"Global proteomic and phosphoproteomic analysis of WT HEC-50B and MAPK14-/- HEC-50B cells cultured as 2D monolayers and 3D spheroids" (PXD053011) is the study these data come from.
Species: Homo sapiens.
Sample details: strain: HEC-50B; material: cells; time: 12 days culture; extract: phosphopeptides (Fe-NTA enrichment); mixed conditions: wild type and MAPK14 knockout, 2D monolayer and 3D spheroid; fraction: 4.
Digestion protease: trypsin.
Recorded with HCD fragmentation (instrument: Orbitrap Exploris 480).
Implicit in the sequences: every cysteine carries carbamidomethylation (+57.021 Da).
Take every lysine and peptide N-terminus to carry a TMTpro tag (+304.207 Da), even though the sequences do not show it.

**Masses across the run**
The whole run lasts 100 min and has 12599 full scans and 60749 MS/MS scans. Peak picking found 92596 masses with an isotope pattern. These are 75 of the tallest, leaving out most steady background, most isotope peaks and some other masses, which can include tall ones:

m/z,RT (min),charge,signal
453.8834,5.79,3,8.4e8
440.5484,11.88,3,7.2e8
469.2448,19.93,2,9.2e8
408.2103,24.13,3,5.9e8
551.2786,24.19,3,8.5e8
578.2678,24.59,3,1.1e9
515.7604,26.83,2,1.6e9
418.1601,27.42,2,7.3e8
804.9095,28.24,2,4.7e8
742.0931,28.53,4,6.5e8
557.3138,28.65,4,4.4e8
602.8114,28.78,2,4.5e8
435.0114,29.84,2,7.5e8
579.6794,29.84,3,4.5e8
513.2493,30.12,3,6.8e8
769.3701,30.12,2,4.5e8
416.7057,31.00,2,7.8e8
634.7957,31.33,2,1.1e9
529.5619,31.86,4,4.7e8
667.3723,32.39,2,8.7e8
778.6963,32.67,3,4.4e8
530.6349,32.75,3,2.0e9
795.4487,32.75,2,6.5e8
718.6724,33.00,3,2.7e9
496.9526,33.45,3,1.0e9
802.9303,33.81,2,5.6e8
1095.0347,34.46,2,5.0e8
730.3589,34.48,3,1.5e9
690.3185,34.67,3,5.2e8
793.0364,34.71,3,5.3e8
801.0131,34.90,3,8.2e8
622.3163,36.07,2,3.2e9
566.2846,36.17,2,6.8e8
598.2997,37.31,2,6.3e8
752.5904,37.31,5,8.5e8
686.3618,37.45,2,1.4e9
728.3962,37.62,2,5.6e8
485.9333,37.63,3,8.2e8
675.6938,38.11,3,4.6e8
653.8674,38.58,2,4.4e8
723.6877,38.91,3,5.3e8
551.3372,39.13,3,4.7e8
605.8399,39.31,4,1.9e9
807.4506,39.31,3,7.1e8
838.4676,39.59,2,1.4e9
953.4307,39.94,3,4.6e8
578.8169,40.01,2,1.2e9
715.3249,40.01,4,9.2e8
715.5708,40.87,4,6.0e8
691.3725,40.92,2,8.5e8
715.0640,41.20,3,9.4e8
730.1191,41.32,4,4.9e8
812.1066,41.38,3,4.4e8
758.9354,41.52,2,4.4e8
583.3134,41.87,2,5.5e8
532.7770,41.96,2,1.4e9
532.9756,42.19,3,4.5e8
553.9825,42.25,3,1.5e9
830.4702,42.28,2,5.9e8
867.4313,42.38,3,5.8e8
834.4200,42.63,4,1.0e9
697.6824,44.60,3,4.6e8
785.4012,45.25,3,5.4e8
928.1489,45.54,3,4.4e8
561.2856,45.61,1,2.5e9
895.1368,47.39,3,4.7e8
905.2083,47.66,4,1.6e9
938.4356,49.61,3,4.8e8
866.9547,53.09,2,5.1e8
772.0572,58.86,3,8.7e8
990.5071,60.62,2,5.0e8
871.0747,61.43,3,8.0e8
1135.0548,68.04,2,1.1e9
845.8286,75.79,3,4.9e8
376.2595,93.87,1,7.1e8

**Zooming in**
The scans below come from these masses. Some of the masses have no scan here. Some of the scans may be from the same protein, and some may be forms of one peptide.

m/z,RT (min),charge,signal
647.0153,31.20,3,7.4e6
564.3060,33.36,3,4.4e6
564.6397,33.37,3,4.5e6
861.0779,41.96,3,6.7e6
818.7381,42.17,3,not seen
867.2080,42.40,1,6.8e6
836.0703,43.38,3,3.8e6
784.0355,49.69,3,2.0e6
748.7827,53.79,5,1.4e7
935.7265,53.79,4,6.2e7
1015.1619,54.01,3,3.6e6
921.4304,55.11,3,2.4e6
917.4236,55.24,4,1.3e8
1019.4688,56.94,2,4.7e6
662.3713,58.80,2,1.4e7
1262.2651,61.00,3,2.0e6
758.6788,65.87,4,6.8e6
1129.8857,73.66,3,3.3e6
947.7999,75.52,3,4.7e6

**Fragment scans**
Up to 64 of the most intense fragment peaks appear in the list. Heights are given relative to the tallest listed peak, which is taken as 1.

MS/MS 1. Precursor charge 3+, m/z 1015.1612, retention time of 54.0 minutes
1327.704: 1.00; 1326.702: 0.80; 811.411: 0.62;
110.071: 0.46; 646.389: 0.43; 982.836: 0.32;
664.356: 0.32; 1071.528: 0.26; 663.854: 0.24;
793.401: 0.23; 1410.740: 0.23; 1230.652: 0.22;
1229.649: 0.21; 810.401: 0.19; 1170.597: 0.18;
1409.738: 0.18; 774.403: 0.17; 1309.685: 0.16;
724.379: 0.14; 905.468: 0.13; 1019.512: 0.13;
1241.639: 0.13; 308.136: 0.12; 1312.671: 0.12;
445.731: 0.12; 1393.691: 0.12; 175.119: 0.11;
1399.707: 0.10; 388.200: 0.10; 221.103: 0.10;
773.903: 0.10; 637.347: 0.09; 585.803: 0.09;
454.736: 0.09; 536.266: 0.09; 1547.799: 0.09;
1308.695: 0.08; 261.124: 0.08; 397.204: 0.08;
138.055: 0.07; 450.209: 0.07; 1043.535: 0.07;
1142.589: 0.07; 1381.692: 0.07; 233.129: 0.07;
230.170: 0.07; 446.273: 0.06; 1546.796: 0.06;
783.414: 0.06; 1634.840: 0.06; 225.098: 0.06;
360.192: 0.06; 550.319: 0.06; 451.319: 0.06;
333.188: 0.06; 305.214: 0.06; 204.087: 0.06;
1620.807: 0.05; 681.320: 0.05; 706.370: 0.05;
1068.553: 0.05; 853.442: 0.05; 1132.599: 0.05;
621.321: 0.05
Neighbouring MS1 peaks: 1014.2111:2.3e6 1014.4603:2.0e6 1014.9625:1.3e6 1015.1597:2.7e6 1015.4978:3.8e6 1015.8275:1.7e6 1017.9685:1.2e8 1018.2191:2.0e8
Identified fragments: y1 (175.119) | y3 (333.188) | y4 (446.273) | y6 (646.389) | y9 (905.468) | y10 (1019.512) | y11 (1132.599) | y12 (1229.649) | y13 (1326.702) | y13²⁺ (663.854) | b3 (550.319) | b4 (637.347) | b5 (724.379) | b6 (811.411) | b8 (1071.528) | b9 (1170.597) | b10 (1241.639) | b11 (1312.671) | b12 (1399.707) | y13-H2O (1308.695) | y13-NH3 (1309.685) | y14-H3PO4 (1409.738) | y15-H3PO4 (1546.796) | y15-H3PO4²⁺ (773.903) | b5-H2O (706.370) | b6-H2O (793.401) | b12-H2O (1381.692) | b14-H3PO4²⁺ (810.401) | a6 (783.414) | a8 (1043.535) | int(SH) (225.098) | int(PY-CO) (233.129) | int(PY) (261.124) | int(PYV) (360.192) | immonium H (110.071) | whole tag (305.214) | y13²⁺+i (664.356) | y15-H3PO4²⁺+i (774.403) | y12+i (1230.652) | y13+i (1327.704) | y14-H3PO4+i (1410.740) | y15-H3PO4+i (1547.799)
Top candidate: GSTSSSPYVAASHT[Phospho]PPINGSDSILGTR, 99%
Protein: Transcription factor 12 (TCF12, Q99081)

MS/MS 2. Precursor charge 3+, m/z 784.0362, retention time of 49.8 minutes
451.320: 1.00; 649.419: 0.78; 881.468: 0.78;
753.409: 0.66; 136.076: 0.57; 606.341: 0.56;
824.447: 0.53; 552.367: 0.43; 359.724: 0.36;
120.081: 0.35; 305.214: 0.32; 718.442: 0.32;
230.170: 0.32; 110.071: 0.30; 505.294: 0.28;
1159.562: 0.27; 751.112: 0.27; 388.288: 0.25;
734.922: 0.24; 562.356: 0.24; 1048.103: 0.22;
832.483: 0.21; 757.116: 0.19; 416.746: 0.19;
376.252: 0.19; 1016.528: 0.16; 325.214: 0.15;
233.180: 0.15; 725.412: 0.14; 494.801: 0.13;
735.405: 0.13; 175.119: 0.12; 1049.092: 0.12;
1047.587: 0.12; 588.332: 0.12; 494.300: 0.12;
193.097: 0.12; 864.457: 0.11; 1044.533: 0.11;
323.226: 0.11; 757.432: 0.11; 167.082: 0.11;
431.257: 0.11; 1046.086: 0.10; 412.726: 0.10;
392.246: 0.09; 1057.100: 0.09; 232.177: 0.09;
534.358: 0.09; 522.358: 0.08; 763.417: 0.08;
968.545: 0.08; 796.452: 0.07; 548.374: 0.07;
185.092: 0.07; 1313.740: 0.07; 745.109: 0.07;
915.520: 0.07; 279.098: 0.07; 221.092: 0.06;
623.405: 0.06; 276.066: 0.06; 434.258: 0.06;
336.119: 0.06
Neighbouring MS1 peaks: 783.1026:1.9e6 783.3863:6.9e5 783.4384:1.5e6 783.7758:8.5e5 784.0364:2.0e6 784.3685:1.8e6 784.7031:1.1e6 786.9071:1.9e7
Identified fragments: y1 (451.320) | y2 (552.367) | y3 (649.419) | y3²⁺ (325.214) | b1 (376.252) | b2 (505.294) | b3 (606.341) | b4 (753.409) | b5 (824.447) | b6 (881.468) | b7 (1044.533) | b8 (1159.562) | y2-H2O (534.358) | y4-H3PO4 (718.442) | y4-H3PO4²⁺ (359.724) | y5-H3PO4 (832.483) | y5-H3PO4²⁺ (416.746) | b3-H2O (588.332) | b4-H2O (735.405) | a4 (725.412) | a5 (796.452) | int(GY-CO) (193.097) | int(GY) (221.092) | int(DC) (276.066) | int(YD) (279.098) | int(GYD) (336.119) | immonium F (120.081) | immonium Y (136.076) | whole tag (305.214)
Top candidate: AETFAGYDCTNS[Phospho]PTK, 99%
Protein: Rho guanine nucleotide exchange factor 18 (ARHGEF18, Q6ZSZ5)

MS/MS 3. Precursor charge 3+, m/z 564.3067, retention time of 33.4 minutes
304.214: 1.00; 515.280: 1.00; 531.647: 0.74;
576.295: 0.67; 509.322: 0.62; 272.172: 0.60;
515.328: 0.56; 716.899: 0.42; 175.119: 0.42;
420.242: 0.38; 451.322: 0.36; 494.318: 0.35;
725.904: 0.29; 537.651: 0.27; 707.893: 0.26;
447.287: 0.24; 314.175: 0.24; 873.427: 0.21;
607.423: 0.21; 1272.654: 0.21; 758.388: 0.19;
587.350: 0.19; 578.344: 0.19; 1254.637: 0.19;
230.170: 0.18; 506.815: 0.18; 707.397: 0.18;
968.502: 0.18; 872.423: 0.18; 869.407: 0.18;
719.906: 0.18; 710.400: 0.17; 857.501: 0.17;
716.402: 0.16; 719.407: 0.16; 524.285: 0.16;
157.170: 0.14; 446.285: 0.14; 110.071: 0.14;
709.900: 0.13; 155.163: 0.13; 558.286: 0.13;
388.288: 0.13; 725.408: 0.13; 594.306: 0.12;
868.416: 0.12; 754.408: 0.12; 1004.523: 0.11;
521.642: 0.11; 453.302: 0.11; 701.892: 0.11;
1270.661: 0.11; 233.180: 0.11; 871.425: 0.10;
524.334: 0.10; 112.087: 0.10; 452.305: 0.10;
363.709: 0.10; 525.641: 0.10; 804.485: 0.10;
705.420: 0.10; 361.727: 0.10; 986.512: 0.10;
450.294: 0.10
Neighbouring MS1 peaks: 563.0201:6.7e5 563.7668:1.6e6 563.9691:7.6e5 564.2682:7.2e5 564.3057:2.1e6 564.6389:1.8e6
Identified fragments: y1 (175.119) | y2 (607.423) | y2²⁺ (304.214) | y3²⁺ (361.727) | y5 (986.512) | b4 (705.420) | b5 (872.423) | y5-H2O (968.502) | b8-H3PO4²⁺ (709.900) | p-H3PO4³⁺ (531.647) | immonium R-NH3 (112.087) | b8-H3PO4²⁺+i (710.400)
Top candidate: AIESS[Phospho]PDKR, 55%; or AIES[Phospho]SPDKR, 40%
Too few site-determining ions to place the modification firmly.
Protein: Forkhead box protein O3 (FOXO3, O43524)

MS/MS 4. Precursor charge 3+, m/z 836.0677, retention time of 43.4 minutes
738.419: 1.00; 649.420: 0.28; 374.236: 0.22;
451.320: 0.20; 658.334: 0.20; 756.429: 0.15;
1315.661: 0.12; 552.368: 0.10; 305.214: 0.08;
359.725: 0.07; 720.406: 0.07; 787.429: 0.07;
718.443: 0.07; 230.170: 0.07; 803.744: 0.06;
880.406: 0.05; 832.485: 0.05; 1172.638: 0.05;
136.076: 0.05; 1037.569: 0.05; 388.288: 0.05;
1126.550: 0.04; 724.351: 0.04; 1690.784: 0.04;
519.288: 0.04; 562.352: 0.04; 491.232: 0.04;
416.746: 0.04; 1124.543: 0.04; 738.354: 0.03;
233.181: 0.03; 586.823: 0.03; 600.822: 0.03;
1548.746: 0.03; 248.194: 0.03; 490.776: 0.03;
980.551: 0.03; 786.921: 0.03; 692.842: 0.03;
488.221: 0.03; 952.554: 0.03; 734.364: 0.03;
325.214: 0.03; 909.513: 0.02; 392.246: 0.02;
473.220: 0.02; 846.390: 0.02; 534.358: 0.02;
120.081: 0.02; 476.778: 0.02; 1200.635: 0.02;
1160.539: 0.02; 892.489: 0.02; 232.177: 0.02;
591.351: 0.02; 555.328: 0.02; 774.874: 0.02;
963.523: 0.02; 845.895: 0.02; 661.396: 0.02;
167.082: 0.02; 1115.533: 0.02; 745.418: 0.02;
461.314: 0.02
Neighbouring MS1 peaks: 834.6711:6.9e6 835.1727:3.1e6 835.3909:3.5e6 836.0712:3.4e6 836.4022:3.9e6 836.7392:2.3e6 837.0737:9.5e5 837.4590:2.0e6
Relative to scan 2, the neutral mass is about 156.09 Da heavier. Recurring here: scan 2's y1, y2, y3 and y3²⁺. Shifted by that mass: scan 2's b2 to 661.396 (b3 here), b4 to 909.513 (b5 here), b5 to 980.551 (b6 here), b6 to 1037.569 (b7 here), b7 to 1200.635 (b8 here).
Identified fragments: y1 (451.320) | y2 (552.368) | y3 (649.420) | y3²⁺ (325.214) | b1 (461.314) | b3 (661.396) | b5 (909.513) | b6 (980.551) | b6²⁺ (490.776) | b7 (1037.569) | b7²⁺ (519.288) | b8 (1200.635) | b8²⁺ (600.822) | b9 (1315.661) | b9²⁺ (658.334) | b10²⁺ (738.354) | b12 (1690.784) | b12²⁺ (845.895) | y2-H2O (534.358) | y4-H3PO4 (718.443) | y4-H3PO4²⁺ (359.725) | y5-H3PO4 (832.485) | y5-H3PO4²⁺ (416.746) | b4-NH3 (745.418) | b5-NH3 (892.489) | b6-NH3 (963.523) | b13-H3PO4²⁺ (880.406) | a6 (952.554) | a8 (1172.638) | immonium F (120.081) | immonium Y (136.076) | whole tag (305.214) | b12²⁺+i (846.390)
Top candidate: RAETFAGYDCTNS[Phospho]PTK, 99%
Protein: Rho guanine nucleotide exchange factor 18 (ARHGEF18, Q6ZSZ5)

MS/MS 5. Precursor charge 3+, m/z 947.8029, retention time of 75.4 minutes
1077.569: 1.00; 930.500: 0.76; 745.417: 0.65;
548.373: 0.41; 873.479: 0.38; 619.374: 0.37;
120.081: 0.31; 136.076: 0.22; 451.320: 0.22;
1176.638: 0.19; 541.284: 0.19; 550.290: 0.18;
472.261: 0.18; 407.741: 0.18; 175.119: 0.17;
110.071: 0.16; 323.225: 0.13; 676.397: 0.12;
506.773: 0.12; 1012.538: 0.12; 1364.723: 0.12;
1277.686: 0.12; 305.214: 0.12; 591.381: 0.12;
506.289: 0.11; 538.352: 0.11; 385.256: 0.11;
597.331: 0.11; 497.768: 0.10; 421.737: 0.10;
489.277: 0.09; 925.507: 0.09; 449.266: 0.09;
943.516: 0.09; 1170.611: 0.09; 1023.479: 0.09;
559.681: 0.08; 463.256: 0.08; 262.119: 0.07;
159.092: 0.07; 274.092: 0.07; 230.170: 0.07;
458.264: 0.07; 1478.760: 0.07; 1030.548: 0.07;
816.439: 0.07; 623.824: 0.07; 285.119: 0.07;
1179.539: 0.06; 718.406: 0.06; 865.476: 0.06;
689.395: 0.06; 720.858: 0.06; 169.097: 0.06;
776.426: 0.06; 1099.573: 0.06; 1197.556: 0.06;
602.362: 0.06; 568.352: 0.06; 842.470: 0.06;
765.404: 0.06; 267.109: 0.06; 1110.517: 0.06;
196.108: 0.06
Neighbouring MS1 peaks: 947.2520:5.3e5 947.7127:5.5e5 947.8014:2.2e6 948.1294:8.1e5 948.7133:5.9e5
Identified fragments: y1 (175.119) | y4 (489.277) | y5 (602.362) | y6 (689.395) | y7 (776.426) | y8 (873.479) | y9 (930.500) | y10 (1077.569) | y11 (1176.638) | y12 (1277.686) | y13 (1364.723) | y14 (1478.760) | b2 (449.266) | b3 (506.289) | b4 (619.374) | b5 (676.397) | b6-H3PO4 (745.417) | b7-H3PO4 (842.470) | b8-H3PO4 (943.516) | b8-H2O (1023.479) | b9-H3PO4 (1030.548) | b9-H2O (1110.517) | b10-H2O (1197.556) | a4 (591.381) | int(FN) (262.119) | immonium F (120.081) | whole tag (305.214)
Top candidate: GSGLGS[Phospho]PTSSFNSTVFGPSSLNSLR selected as M+1, 99%
Protein: Forkhead box protein O3 (FOXO3, O43524)

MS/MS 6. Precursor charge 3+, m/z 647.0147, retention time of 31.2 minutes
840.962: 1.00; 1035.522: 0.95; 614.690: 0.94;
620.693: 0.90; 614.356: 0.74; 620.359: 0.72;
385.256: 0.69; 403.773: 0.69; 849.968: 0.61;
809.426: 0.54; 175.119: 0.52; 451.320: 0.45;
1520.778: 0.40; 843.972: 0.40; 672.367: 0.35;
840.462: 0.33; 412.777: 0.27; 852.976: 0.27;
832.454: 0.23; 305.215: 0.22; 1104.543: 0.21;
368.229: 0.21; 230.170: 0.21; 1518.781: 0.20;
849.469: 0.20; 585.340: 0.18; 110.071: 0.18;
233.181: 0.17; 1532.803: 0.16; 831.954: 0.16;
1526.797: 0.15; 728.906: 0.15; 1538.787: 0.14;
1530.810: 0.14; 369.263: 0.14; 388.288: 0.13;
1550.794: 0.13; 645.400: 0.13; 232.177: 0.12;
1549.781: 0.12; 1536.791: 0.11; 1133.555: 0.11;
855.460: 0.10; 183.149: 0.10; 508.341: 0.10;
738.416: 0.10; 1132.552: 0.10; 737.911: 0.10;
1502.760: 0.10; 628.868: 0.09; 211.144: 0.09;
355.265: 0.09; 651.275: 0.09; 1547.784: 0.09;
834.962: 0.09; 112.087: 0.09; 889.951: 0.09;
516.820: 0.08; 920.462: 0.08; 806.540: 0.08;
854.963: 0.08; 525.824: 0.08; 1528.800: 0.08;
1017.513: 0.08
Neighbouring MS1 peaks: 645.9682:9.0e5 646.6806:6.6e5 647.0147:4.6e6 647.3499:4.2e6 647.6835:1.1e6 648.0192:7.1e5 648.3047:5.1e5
Identified fragments: y1 (175.119) | y3 (385.256) | y5 (585.340) | y6 (672.367) | y7 (809.426) | y9 (1035.522) | b1²⁺ (369.263) | y3-NH3 (368.229) | y8-H2O (920.462) | y9-H2O (1017.513) | y10-H3PO4 (1104.543) | b2-H3PO4 (806.540) | b2-H3PO4²⁺ (403.773) | b4-H3PO4²⁺ (516.820) | b6-H3PO4²⁺ (628.868) | b8-H3PO4²⁺ (728.906) | p-H3PO4³⁺ (614.356) | int(PEHSAE) (651.275) | immonium H (110.071) | immonium R-NH3 (112.087) | whole tag (305.215) | p-H3PO4³⁺+i (614.690)
Top candidate: KS[Phospho]PEHSAEPIR, 99%
Protein: Kinase D-interacting substrate of 220 kDa (KIDINS220, Q9ULH0)

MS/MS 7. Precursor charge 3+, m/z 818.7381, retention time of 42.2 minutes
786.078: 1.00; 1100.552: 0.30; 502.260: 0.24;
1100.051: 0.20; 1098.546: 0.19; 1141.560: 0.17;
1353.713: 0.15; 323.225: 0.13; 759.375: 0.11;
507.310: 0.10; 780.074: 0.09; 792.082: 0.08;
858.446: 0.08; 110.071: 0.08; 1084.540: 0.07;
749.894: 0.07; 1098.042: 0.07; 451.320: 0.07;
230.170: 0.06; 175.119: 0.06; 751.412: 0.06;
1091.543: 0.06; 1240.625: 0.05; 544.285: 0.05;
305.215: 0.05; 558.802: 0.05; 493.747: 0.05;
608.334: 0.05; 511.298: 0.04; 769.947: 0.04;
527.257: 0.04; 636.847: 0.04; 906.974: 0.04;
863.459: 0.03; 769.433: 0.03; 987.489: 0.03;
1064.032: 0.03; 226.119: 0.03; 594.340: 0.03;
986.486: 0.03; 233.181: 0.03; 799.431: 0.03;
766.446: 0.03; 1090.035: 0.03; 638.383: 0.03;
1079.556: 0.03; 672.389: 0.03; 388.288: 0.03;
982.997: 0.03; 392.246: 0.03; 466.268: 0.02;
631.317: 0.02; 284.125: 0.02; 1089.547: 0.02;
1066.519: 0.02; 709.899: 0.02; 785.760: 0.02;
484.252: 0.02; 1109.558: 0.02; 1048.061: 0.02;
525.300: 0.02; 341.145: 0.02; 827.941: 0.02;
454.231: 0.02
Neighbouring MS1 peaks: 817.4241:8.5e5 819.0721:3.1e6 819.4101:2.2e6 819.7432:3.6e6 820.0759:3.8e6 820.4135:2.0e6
Identified fragments: y1 (175.119) | y5 (544.285) | y6 (631.317) | y8 (759.375) | y9 (858.446) | y10 (987.489) | y11 (1084.540) | y12 (1141.560) | y13 (1240.625) | y14 (1353.713) | b1 (392.246) | y5-NH3 (527.257) | y11-H2O (1066.519) | y20-H3PO4²⁺ (982.997) | b7-H3PO4²⁺ (502.260) | b8-H3PO4²⁺ (558.802) | b9-H3PO4²⁺ (608.334) | b10-H3PO4²⁺ (636.847) | b12-H3PO4²⁺ (749.894) | b13-H3PO4²⁺ (799.431) | b14-H3PO4²⁺ (827.941) | b15-H3PO4²⁺ (863.459) | b16-H3PO4²⁺ (906.974) | p-H3PO4³⁺ (786.078) | int(PQ) (226.119) | int(GPE) (284.125) | int(PEVGA) (454.231) | whole tag (305.215)
Top candidate: SAAS[Phospho]REDLVGPEVGASPQSGR, 90%; or S[Phospho]AASREDLVGPEVGASPQSGR, 10%
Too few site-determining ions to place the modification firmly.
Protein: Ras-specific guanine nucleotide-releasing factor RalGPS2 (RALGPS2, Q86X27)

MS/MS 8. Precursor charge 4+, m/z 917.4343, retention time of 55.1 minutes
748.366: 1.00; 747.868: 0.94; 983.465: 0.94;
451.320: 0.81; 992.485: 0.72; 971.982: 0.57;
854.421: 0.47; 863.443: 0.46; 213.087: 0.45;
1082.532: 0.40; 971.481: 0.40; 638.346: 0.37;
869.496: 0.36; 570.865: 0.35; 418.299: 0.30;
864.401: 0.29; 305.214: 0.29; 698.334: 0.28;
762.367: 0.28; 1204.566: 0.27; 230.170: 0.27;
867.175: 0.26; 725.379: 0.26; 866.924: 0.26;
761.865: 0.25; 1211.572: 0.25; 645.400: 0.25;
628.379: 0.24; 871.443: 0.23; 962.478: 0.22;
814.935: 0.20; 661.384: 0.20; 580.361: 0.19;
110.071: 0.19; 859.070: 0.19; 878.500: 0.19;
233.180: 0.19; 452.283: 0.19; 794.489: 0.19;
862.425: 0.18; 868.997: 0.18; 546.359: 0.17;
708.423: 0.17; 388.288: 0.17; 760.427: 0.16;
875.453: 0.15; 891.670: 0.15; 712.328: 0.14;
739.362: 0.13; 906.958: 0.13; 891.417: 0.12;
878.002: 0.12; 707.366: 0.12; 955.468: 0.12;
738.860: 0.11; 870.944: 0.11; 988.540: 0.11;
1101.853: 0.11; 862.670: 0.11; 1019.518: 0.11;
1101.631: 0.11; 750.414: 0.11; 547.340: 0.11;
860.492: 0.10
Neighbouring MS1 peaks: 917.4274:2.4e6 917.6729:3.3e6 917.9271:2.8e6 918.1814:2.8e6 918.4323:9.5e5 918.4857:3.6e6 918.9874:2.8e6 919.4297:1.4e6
Identified fragments: y1 (451.320) | y3 (645.400) | y4 (760.427) | y5 (875.453) | y6 (988.540) | y7 (1101.631) | y13²⁺ (870.944) | b1 (418.299) | b2 (546.359) | b3 (661.384) | b5 (863.443) | b6 (992.485) | b8 (1204.566) | y3-NH3 (628.379) | y13-NH3²⁺ (862.425) | y16-NH3²⁺ (1019.518) | immonium H (110.071) | whole tag (305.214) | y13²⁺+i (871.443)
Top candidate: IQDSDEPDLS[Phospho]QNSITGEHSQLLDDGHK, 50%; or IQDSDEPDLSQNS[Phospho]ITGEHSQLLDDGHK, 35%; or something unlisted, 15%
Too few site-determining ions to place the modification firmly.
Protein: Isoform 2 of Solute carrier family 12 member 6 (SLC12A6, Q9UHW9-2)

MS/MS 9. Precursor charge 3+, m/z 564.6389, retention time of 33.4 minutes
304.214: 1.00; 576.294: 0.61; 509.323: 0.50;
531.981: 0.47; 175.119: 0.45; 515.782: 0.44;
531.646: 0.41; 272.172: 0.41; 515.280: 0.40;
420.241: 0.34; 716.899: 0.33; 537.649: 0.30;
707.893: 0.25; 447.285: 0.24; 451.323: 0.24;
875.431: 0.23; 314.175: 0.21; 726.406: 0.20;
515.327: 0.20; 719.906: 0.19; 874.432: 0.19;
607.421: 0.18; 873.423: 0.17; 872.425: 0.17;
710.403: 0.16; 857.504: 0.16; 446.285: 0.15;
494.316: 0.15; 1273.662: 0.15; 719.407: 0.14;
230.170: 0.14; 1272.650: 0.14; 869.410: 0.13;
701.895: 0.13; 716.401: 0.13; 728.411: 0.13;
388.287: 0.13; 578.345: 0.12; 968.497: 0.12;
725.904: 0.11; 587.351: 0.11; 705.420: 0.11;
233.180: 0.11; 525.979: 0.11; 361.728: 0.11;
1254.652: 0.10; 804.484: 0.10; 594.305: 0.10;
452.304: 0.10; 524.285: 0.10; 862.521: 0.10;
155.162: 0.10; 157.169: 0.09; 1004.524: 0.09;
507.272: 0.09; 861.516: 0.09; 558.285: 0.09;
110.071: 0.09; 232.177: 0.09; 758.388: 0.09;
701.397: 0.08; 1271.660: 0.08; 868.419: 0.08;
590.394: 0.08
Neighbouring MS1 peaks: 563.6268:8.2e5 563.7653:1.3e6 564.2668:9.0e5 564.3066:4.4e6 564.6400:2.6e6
Identified fragments: y1 (175.119) | y2 (607.421) | y2²⁺ (304.214) | y3²⁺ (361.728) | y5-H2O (968.497) | p-H3PO4³⁺ (531.646) | p-H3PO4³⁺+i (531.981)
Top candidate: AIESS[Phospho]PDKR selected as M+1, 25%; or AIES[Phospho]SPDKR selected as M+1, 10%; or something unlisted, 65%
Too few site-determining ions to place the modification firmly.
Protein: Forkhead box protein O3 (FOXO3, O43524), if the peptide is right

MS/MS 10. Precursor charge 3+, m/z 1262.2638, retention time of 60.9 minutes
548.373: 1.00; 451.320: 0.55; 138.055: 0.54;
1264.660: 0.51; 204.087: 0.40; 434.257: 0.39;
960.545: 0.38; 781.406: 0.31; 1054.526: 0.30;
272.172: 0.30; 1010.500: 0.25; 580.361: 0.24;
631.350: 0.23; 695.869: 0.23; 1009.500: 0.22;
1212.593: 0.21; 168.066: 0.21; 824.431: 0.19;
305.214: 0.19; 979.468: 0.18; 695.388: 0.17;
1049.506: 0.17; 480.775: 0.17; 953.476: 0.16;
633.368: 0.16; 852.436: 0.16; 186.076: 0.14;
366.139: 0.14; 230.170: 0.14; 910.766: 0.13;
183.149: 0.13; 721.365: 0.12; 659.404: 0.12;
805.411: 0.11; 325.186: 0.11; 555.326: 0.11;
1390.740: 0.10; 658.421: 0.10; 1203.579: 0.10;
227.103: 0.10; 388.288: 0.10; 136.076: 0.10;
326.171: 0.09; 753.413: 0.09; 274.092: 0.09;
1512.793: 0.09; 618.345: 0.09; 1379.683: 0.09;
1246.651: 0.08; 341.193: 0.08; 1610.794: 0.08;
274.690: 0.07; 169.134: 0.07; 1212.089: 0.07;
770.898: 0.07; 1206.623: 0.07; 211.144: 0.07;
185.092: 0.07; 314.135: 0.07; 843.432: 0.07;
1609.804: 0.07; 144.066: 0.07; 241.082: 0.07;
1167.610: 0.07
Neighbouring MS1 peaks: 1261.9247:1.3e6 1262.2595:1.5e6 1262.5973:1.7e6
Identified fragments: y1 (451.320) | y2 (580.361) | y3 (695.388) | y4 (824.431) | y5 (953.476) | y6 (1054.526) | y7 (1167.610) | y8 (1264.660) | y9 (1379.683) | b3 (633.368) | b6 (960.545) | b6²⁺ (480.775) | b11²⁺ (721.365) | b12²⁺ (770.898) | b16²⁺ (979.468) | y8-H2O (1246.651) | b13-H2O (1609.804) | b13-NH3 (1610.794) | b13-H2O²⁺ (805.411) | b18-H3PO4²⁺ (1049.506) | b21-H3PO4²⁺ (1212.089) | int(PLD) (326.171) | immonium Y (136.076) | whole tag (305.214)
Top candidate: RGDVIDYSSSGVSTNDAS[Phospho]PLDPITEEDEK, 90%; or RGDVIDYSSSGVS[Phospho]TNDASPLDPITEEDEK, 5%
Too few site-determining ions to place the modification firmly.
Protein: Kinase D-interacting substrate of 220 kDa (KIDINS220, Q9ULH0)

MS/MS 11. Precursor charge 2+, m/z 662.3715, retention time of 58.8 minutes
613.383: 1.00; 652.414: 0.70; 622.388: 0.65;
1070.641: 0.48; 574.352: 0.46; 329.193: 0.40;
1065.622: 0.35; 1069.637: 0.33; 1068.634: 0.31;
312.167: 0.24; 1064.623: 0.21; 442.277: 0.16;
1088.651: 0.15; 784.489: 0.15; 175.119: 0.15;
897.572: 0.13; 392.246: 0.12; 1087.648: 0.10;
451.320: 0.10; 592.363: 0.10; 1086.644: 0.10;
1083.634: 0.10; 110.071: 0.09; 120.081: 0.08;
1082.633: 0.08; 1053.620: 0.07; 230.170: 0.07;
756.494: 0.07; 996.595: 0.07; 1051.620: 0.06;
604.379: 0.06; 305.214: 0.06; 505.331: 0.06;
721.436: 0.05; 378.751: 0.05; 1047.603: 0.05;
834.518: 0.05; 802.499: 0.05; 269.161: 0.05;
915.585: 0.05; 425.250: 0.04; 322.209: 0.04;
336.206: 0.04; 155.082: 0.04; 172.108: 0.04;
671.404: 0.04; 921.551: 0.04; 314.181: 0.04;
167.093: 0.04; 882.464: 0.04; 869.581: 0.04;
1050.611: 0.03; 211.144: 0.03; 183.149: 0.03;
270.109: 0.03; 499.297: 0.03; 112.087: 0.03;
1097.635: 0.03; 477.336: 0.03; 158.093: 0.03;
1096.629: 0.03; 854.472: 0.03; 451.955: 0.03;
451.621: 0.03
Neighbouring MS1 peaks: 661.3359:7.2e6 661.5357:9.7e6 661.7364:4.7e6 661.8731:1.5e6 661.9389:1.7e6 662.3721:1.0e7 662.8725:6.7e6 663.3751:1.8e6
Identified fragments: y1 (175.119) | y3 (329.193) | y4 (442.277) | y6 (652.414) | b1 (392.246) | b2 (505.331) | b5 (882.464) | y1-NH3 (158.093) | y3-NH3 (312.167) | y4-NH3 (425.250) | y7-H3PO4 (721.436) | y8-H3PO4 (834.518) | b3-H3PO4 (574.352) | b4-H3PO4 (671.404) | b5-H3PO4 (784.489) | b6-H3PO4 (897.572) | a2 (477.336) | a5 (854.472) | p-H3PO4²⁺ (613.383) | int(PG) (155.082) | int(PI-CO) (183.149) | int(PI) (211.144) | immonium R-NH3 (112.087) | whole tag (305.214)
Top candidate: SLS[Phospho]PILPGR, 99%
Protein: Rho guanine nucleotide exchange factor 18 (ARHGEF18, Q6ZSZ5)

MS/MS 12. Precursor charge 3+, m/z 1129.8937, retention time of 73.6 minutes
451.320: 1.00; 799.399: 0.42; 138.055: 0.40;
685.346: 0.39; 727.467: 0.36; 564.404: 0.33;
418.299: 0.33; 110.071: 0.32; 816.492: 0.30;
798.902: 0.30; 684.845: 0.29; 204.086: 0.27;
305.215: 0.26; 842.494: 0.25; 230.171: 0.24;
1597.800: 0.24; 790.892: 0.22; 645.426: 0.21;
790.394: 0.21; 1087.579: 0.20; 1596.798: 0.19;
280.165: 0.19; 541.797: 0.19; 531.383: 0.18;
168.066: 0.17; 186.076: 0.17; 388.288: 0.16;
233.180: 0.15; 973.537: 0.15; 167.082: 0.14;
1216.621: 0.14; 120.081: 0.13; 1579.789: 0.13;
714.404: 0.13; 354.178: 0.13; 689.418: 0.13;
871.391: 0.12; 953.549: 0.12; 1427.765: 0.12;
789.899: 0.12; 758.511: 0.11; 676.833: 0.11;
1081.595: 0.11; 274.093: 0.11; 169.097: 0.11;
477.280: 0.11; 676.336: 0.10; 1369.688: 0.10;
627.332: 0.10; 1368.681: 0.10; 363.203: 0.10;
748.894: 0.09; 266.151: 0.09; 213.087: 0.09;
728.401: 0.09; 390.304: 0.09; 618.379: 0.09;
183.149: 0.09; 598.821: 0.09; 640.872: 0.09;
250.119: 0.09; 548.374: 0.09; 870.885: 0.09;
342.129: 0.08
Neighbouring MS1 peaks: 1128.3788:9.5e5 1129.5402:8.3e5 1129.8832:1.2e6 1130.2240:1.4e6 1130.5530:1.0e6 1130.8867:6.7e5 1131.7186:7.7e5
Identified fragments: y1 (451.320) | y2 (564.404) | y3 (727.467) | y4 (842.494) | y5 (973.537) | y6 (1087.579) | y7 (1216.621) | b1 (418.299) | b2 (531.383) | b3 (645.426) | b5 (816.492) | b6 (953.549) | b6²⁺ (477.280) | b7²⁺ (541.797) | b8²⁺ (598.821) | b9²⁺ (627.332) | b10 (1368.681) | b10²⁺ (684.845) | b12 (1596.798) | b12²⁺ (798.902) | b10-NH3²⁺ (676.336) | b12-H2O²⁺ (789.899) | b12-NH3²⁺ (790.394) | a1 (390.304) | int(DP) (213.087) | immonium H (110.071) | whole tag (305.215) | b10-NH3²⁺+i (676.833) | b10²⁺+i (685.346) | b12-NH3²⁺+i (790.892) | b12²⁺+i (799.399) | b10+i (1369.688) | b12+i (1597.800)
Top candidate: LLNGNHENGDLDPTS[Phospho]PLENMDYIK, 80%; or LLNGNHENGDLDPT[Phospho]SPLENMDYIK, 10%
Too few site-determining ions to place the modification firmly.
Protein: Activating transcription factor 7-interacting protein 1 (ATF7IP, Q6VMQ6)

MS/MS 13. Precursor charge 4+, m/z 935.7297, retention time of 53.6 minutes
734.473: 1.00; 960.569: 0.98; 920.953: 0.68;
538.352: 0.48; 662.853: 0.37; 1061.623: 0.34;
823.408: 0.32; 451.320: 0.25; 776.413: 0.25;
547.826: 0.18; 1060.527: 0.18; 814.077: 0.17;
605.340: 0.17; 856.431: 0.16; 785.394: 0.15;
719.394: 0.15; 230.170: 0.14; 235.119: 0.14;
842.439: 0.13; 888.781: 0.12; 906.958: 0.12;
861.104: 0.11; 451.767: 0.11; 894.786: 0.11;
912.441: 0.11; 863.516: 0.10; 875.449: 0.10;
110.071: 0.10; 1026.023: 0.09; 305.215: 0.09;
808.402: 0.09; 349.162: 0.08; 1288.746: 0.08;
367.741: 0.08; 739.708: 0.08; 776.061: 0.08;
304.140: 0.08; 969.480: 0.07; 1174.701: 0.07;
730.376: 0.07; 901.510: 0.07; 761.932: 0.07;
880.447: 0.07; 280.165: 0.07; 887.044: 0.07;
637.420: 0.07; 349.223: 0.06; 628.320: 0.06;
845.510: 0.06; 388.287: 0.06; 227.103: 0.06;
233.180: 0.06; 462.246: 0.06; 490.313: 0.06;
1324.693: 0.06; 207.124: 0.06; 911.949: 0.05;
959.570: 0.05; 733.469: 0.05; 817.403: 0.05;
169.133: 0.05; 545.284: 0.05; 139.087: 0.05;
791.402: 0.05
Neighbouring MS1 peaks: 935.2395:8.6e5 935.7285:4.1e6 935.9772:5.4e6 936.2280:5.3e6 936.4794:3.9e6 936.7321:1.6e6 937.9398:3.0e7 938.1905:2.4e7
Identified fragments: y1 (451.320) | y2 (538.352) | y3 (637.420) | y4 (734.473) | y4²⁺ (367.741) | y5 (863.516) | y6 (960.569) | y7 (1061.623) | y8 (1174.701) | y9 (1288.746) | y11²⁺ (761.932) | b3²⁺ (490.313) | b4²⁺ (547.826) | b5²⁺ (605.340) | b6 (1324.693) | b6²⁺ (662.853) | b7²⁺ (719.394) | b8²⁺ (776.413) | b9²⁺ (856.431) | b10²⁺ (920.953) | b11²⁺ (969.480) | b12²⁺ (1026.023) | y5-H2O (845.510) | y14-H3PO4²⁺ (901.510) | b10-H2O²⁺ (911.949) | b10-NH3²⁺ (912.441) | b13-H3PO4²⁺ (1060.527) | int(PH-CO) (207.124) | int(EP) (227.103) | int(PH) (235.119) | int(PHN) (349.162) | int(PHNI) (462.246) | immonium H (110.071) | whole tag (305.215)
Top candidate: NKQDDDLNCEPLS[Phospho]PHNITPEPVSK, 99%
Protein: Activating transcription factor 7-interacting protein 1 (ATF7IP, Q6VMQ6)

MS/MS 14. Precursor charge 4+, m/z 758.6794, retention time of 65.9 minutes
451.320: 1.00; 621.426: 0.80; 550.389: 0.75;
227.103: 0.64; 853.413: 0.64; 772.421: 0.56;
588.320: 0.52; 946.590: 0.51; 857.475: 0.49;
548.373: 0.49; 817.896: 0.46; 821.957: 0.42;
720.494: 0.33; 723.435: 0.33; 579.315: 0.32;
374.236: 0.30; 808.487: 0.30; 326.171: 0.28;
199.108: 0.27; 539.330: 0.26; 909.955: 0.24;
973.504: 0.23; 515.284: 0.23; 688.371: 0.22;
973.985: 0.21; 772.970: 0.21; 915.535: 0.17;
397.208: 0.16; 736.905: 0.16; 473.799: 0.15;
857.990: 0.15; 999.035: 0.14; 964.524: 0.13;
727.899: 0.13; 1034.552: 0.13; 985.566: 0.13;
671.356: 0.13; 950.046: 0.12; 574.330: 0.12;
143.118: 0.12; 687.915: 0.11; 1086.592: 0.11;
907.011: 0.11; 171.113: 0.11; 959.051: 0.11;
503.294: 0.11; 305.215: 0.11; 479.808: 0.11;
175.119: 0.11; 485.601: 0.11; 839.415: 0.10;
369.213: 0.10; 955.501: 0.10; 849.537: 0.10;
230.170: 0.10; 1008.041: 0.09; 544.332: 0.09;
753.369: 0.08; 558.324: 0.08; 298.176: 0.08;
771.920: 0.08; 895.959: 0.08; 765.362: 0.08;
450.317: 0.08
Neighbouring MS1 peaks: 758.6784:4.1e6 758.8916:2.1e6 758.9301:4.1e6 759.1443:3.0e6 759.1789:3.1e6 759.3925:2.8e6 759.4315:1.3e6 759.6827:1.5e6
Identified fragments: y1 (451.320) | y2 (550.389) | y3 (621.426) | y4 (720.494) | y5 (849.537) | y6 (946.590) | y6²⁺ (473.799) | b5²⁺ (588.320) | b8²⁺ (736.905) | b9²⁺ (772.421) | b10²⁺ (821.957) | b11²⁺ (857.475) | b12²⁺ (907.011) | b13²⁺ (964.524) | b14²⁺ (1008.041) | b3-H3PO4 (558.324) | b5-H3PO4²⁺ (539.330) | b5-H2O²⁺ (579.315) | b7-H2O²⁺ (671.356) | b8-H3PO4²⁺ (687.915) | b8-H2O²⁺ (727.899) | b9-H3PO4²⁺ (723.435) | b10-H3PO4²⁺ (772.970) | b11-H3PO4²⁺ (808.487) | b13-H3PO4²⁺ (915.535) | b14-H3PO4²⁺ (959.051) | b14-H2O²⁺ (999.035) | b15-H2O²⁺ (1034.552) | int(AV-CO) (143.118) | int(AV) (171.113) | int(PE-CO) (199.108) | int(PE) (227.103) | int(PSL) (298.176) | int(PEV) (326.171) | int(PSLA) (369.213) | int(APEV) (397.208) | whole tag (305.215)
Top candidate: S[Phospho]PSSKPSLAVAVDSAPEVAVK, 95%
Protein: Pre-mRNA-processing factor 17 (CDC40, O60508)

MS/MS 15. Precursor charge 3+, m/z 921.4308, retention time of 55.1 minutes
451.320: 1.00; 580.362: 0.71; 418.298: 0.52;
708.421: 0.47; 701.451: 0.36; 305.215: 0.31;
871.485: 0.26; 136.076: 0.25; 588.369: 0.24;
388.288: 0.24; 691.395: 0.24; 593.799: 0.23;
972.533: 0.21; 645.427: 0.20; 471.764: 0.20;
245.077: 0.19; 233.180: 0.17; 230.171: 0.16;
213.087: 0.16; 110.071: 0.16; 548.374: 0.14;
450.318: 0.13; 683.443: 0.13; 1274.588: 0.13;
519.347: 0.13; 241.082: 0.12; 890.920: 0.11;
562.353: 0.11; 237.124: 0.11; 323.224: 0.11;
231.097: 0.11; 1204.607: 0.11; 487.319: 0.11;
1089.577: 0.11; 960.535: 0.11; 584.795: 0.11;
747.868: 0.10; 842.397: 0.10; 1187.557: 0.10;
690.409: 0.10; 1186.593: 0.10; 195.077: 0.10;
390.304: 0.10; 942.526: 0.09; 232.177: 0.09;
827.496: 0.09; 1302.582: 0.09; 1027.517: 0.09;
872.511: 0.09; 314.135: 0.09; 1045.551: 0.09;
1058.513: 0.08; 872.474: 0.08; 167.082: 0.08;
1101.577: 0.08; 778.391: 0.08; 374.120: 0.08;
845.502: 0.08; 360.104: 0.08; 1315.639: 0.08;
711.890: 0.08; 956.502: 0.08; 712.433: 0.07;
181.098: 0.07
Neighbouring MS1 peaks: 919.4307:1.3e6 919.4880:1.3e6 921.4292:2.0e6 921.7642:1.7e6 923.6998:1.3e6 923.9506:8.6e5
Identified fragments: y1 (451.320) | y2 (580.362) | y3 (708.421) | y4 (871.485) | y5 (972.533) | y6 (1101.577) | b1 (418.298) | b2 (519.347) | b7 (1058.513) | b8 (1187.557) | b9 (1302.582) | y2-H2O (562.353) | y3-H2O (690.409) | y3-NH3 (691.395) | b3-H3PO4 (588.369) | b4-H3PO4 (701.451) | b6-H3PO4 (845.502) | b7-H3PO4 (960.535) | b8-H3PO4 (1089.577) | b9-H3PO4 (1204.607) | a1 (390.304) | a9 (1274.588) | int(ET-H2O) (213.087) | int(ET) (231.097) | int(DE) (245.077) | int(DED) (360.104) | int(EDE) (374.120) | immonium Y (136.076) | whole tag (305.215)
Top candidate: LTS[Phospho]IGSDEDEETETYQEK, 85%; or LTSIGS[Phospho]DEDEETETYQEK, 15%
Too few site-determining ions to place the modification firmly.
Protein: Isoform 2 of Solute carrier family 12 member 6 (SLC12A6, Q9UHW9-2) (or a close relative)

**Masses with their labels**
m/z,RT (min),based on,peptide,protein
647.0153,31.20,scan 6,KS[Phospho]PEHSAEPIR,KIDINS220
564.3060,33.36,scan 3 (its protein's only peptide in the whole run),AIESS[Phospho]PDKR (site uncertain),FOXO3 (rests on one peptide)
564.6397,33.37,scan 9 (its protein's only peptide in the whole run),AIESS[Phospho]PDKR selected as M+1 (only a guess),"FOXO3, if the peptide is right (rests on one peptide)"
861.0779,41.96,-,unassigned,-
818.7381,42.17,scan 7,SAAS[Phospho]REDLVGPEVGASPQSGR (site uncertain),RALGPS2
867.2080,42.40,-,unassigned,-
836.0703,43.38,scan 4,RAETFAGYDCTNS[Phospho]PTK,ARHGEF18
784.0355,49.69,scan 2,AETFAGYDCTNS[Phospho]PTK,ARHGEF18
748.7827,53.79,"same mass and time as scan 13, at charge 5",NKQDDDLNCEPLS[Phospho]PHNITPEPVSK,ATF7IP
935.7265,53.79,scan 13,NKQDDDLNCEPLS[Phospho]PHNITPEPVSK,ATF7IP
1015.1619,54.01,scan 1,GSTSSSPYVAASHT[Phospho]PPINGSDSILGTR,TCF12
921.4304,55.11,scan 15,LTS[Phospho]IGSDEDEETETYQEK (site uncertain),SLC12A6 (or a close relative)
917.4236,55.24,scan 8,IQDSDEPDLS[Phospho]QNSITGEHSQLLDDGHK (site uncertain),SLC12A6
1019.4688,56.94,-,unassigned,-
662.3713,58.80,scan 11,SLS[Phospho]PILPGR,ARHGEF18
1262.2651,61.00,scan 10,RGDVIDYSSSGVSTNDAS[Phospho]PLDPITEEDEK (site uncertain),KIDINS220
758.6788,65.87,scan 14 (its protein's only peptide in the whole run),S[Phospho]PSSKPSLAVAVDSAPEVAVK,CDC40 (rests on one peptide)
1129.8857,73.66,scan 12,LLNGNHENGDLDPTS[Phospho]PLENMDYIK (site uncertain),ATF7IP
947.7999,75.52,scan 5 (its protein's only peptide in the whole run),GSGLGS[Phospho]PTSSFNSTVFGPSSLNSLR selected as M+1,FOXO3 (rests on one peptide)

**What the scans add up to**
- Scans 2, 4 and 11: 3 peptides of Rho guanine nucleotide exchange factor 18 (ARHGEF18, Q6ZSZ5). These scans cover residues 909-924 and 1289-1297 of its 1361 residues.
- Scans 3 and 5: 2 peptides of Forkhead box protein O3 (FOXO3, O43524). These scans cover residues 169-177 and 420-444 of its 673 residues. Scan 9 may belong here too.
- Scans 6 and 10: 2 peptides of Kinase D-interacting substrate of 220 kDa (KIDINS220, Q9ULH0). These scans cover residues 1454-1482 and 1554-1564 of its 1771 residues.
- Scans 8 and 15: 2 peptides of Isoform 2 of Solute carrier family 12 member 6 (SLC12A6, Q9UHW9-2). These scans cover residues 33-59 and 976-993 of its 1099 residues. 1 of the peptides could also come from a close relative.
- Scans 12 and 13: 2 peptides of Activating transcription factor 7-interacting protein 1 (ATF7IP, Q6VMQ6). These scans cover residues 43-66 and 101-124 of its 1270 residues.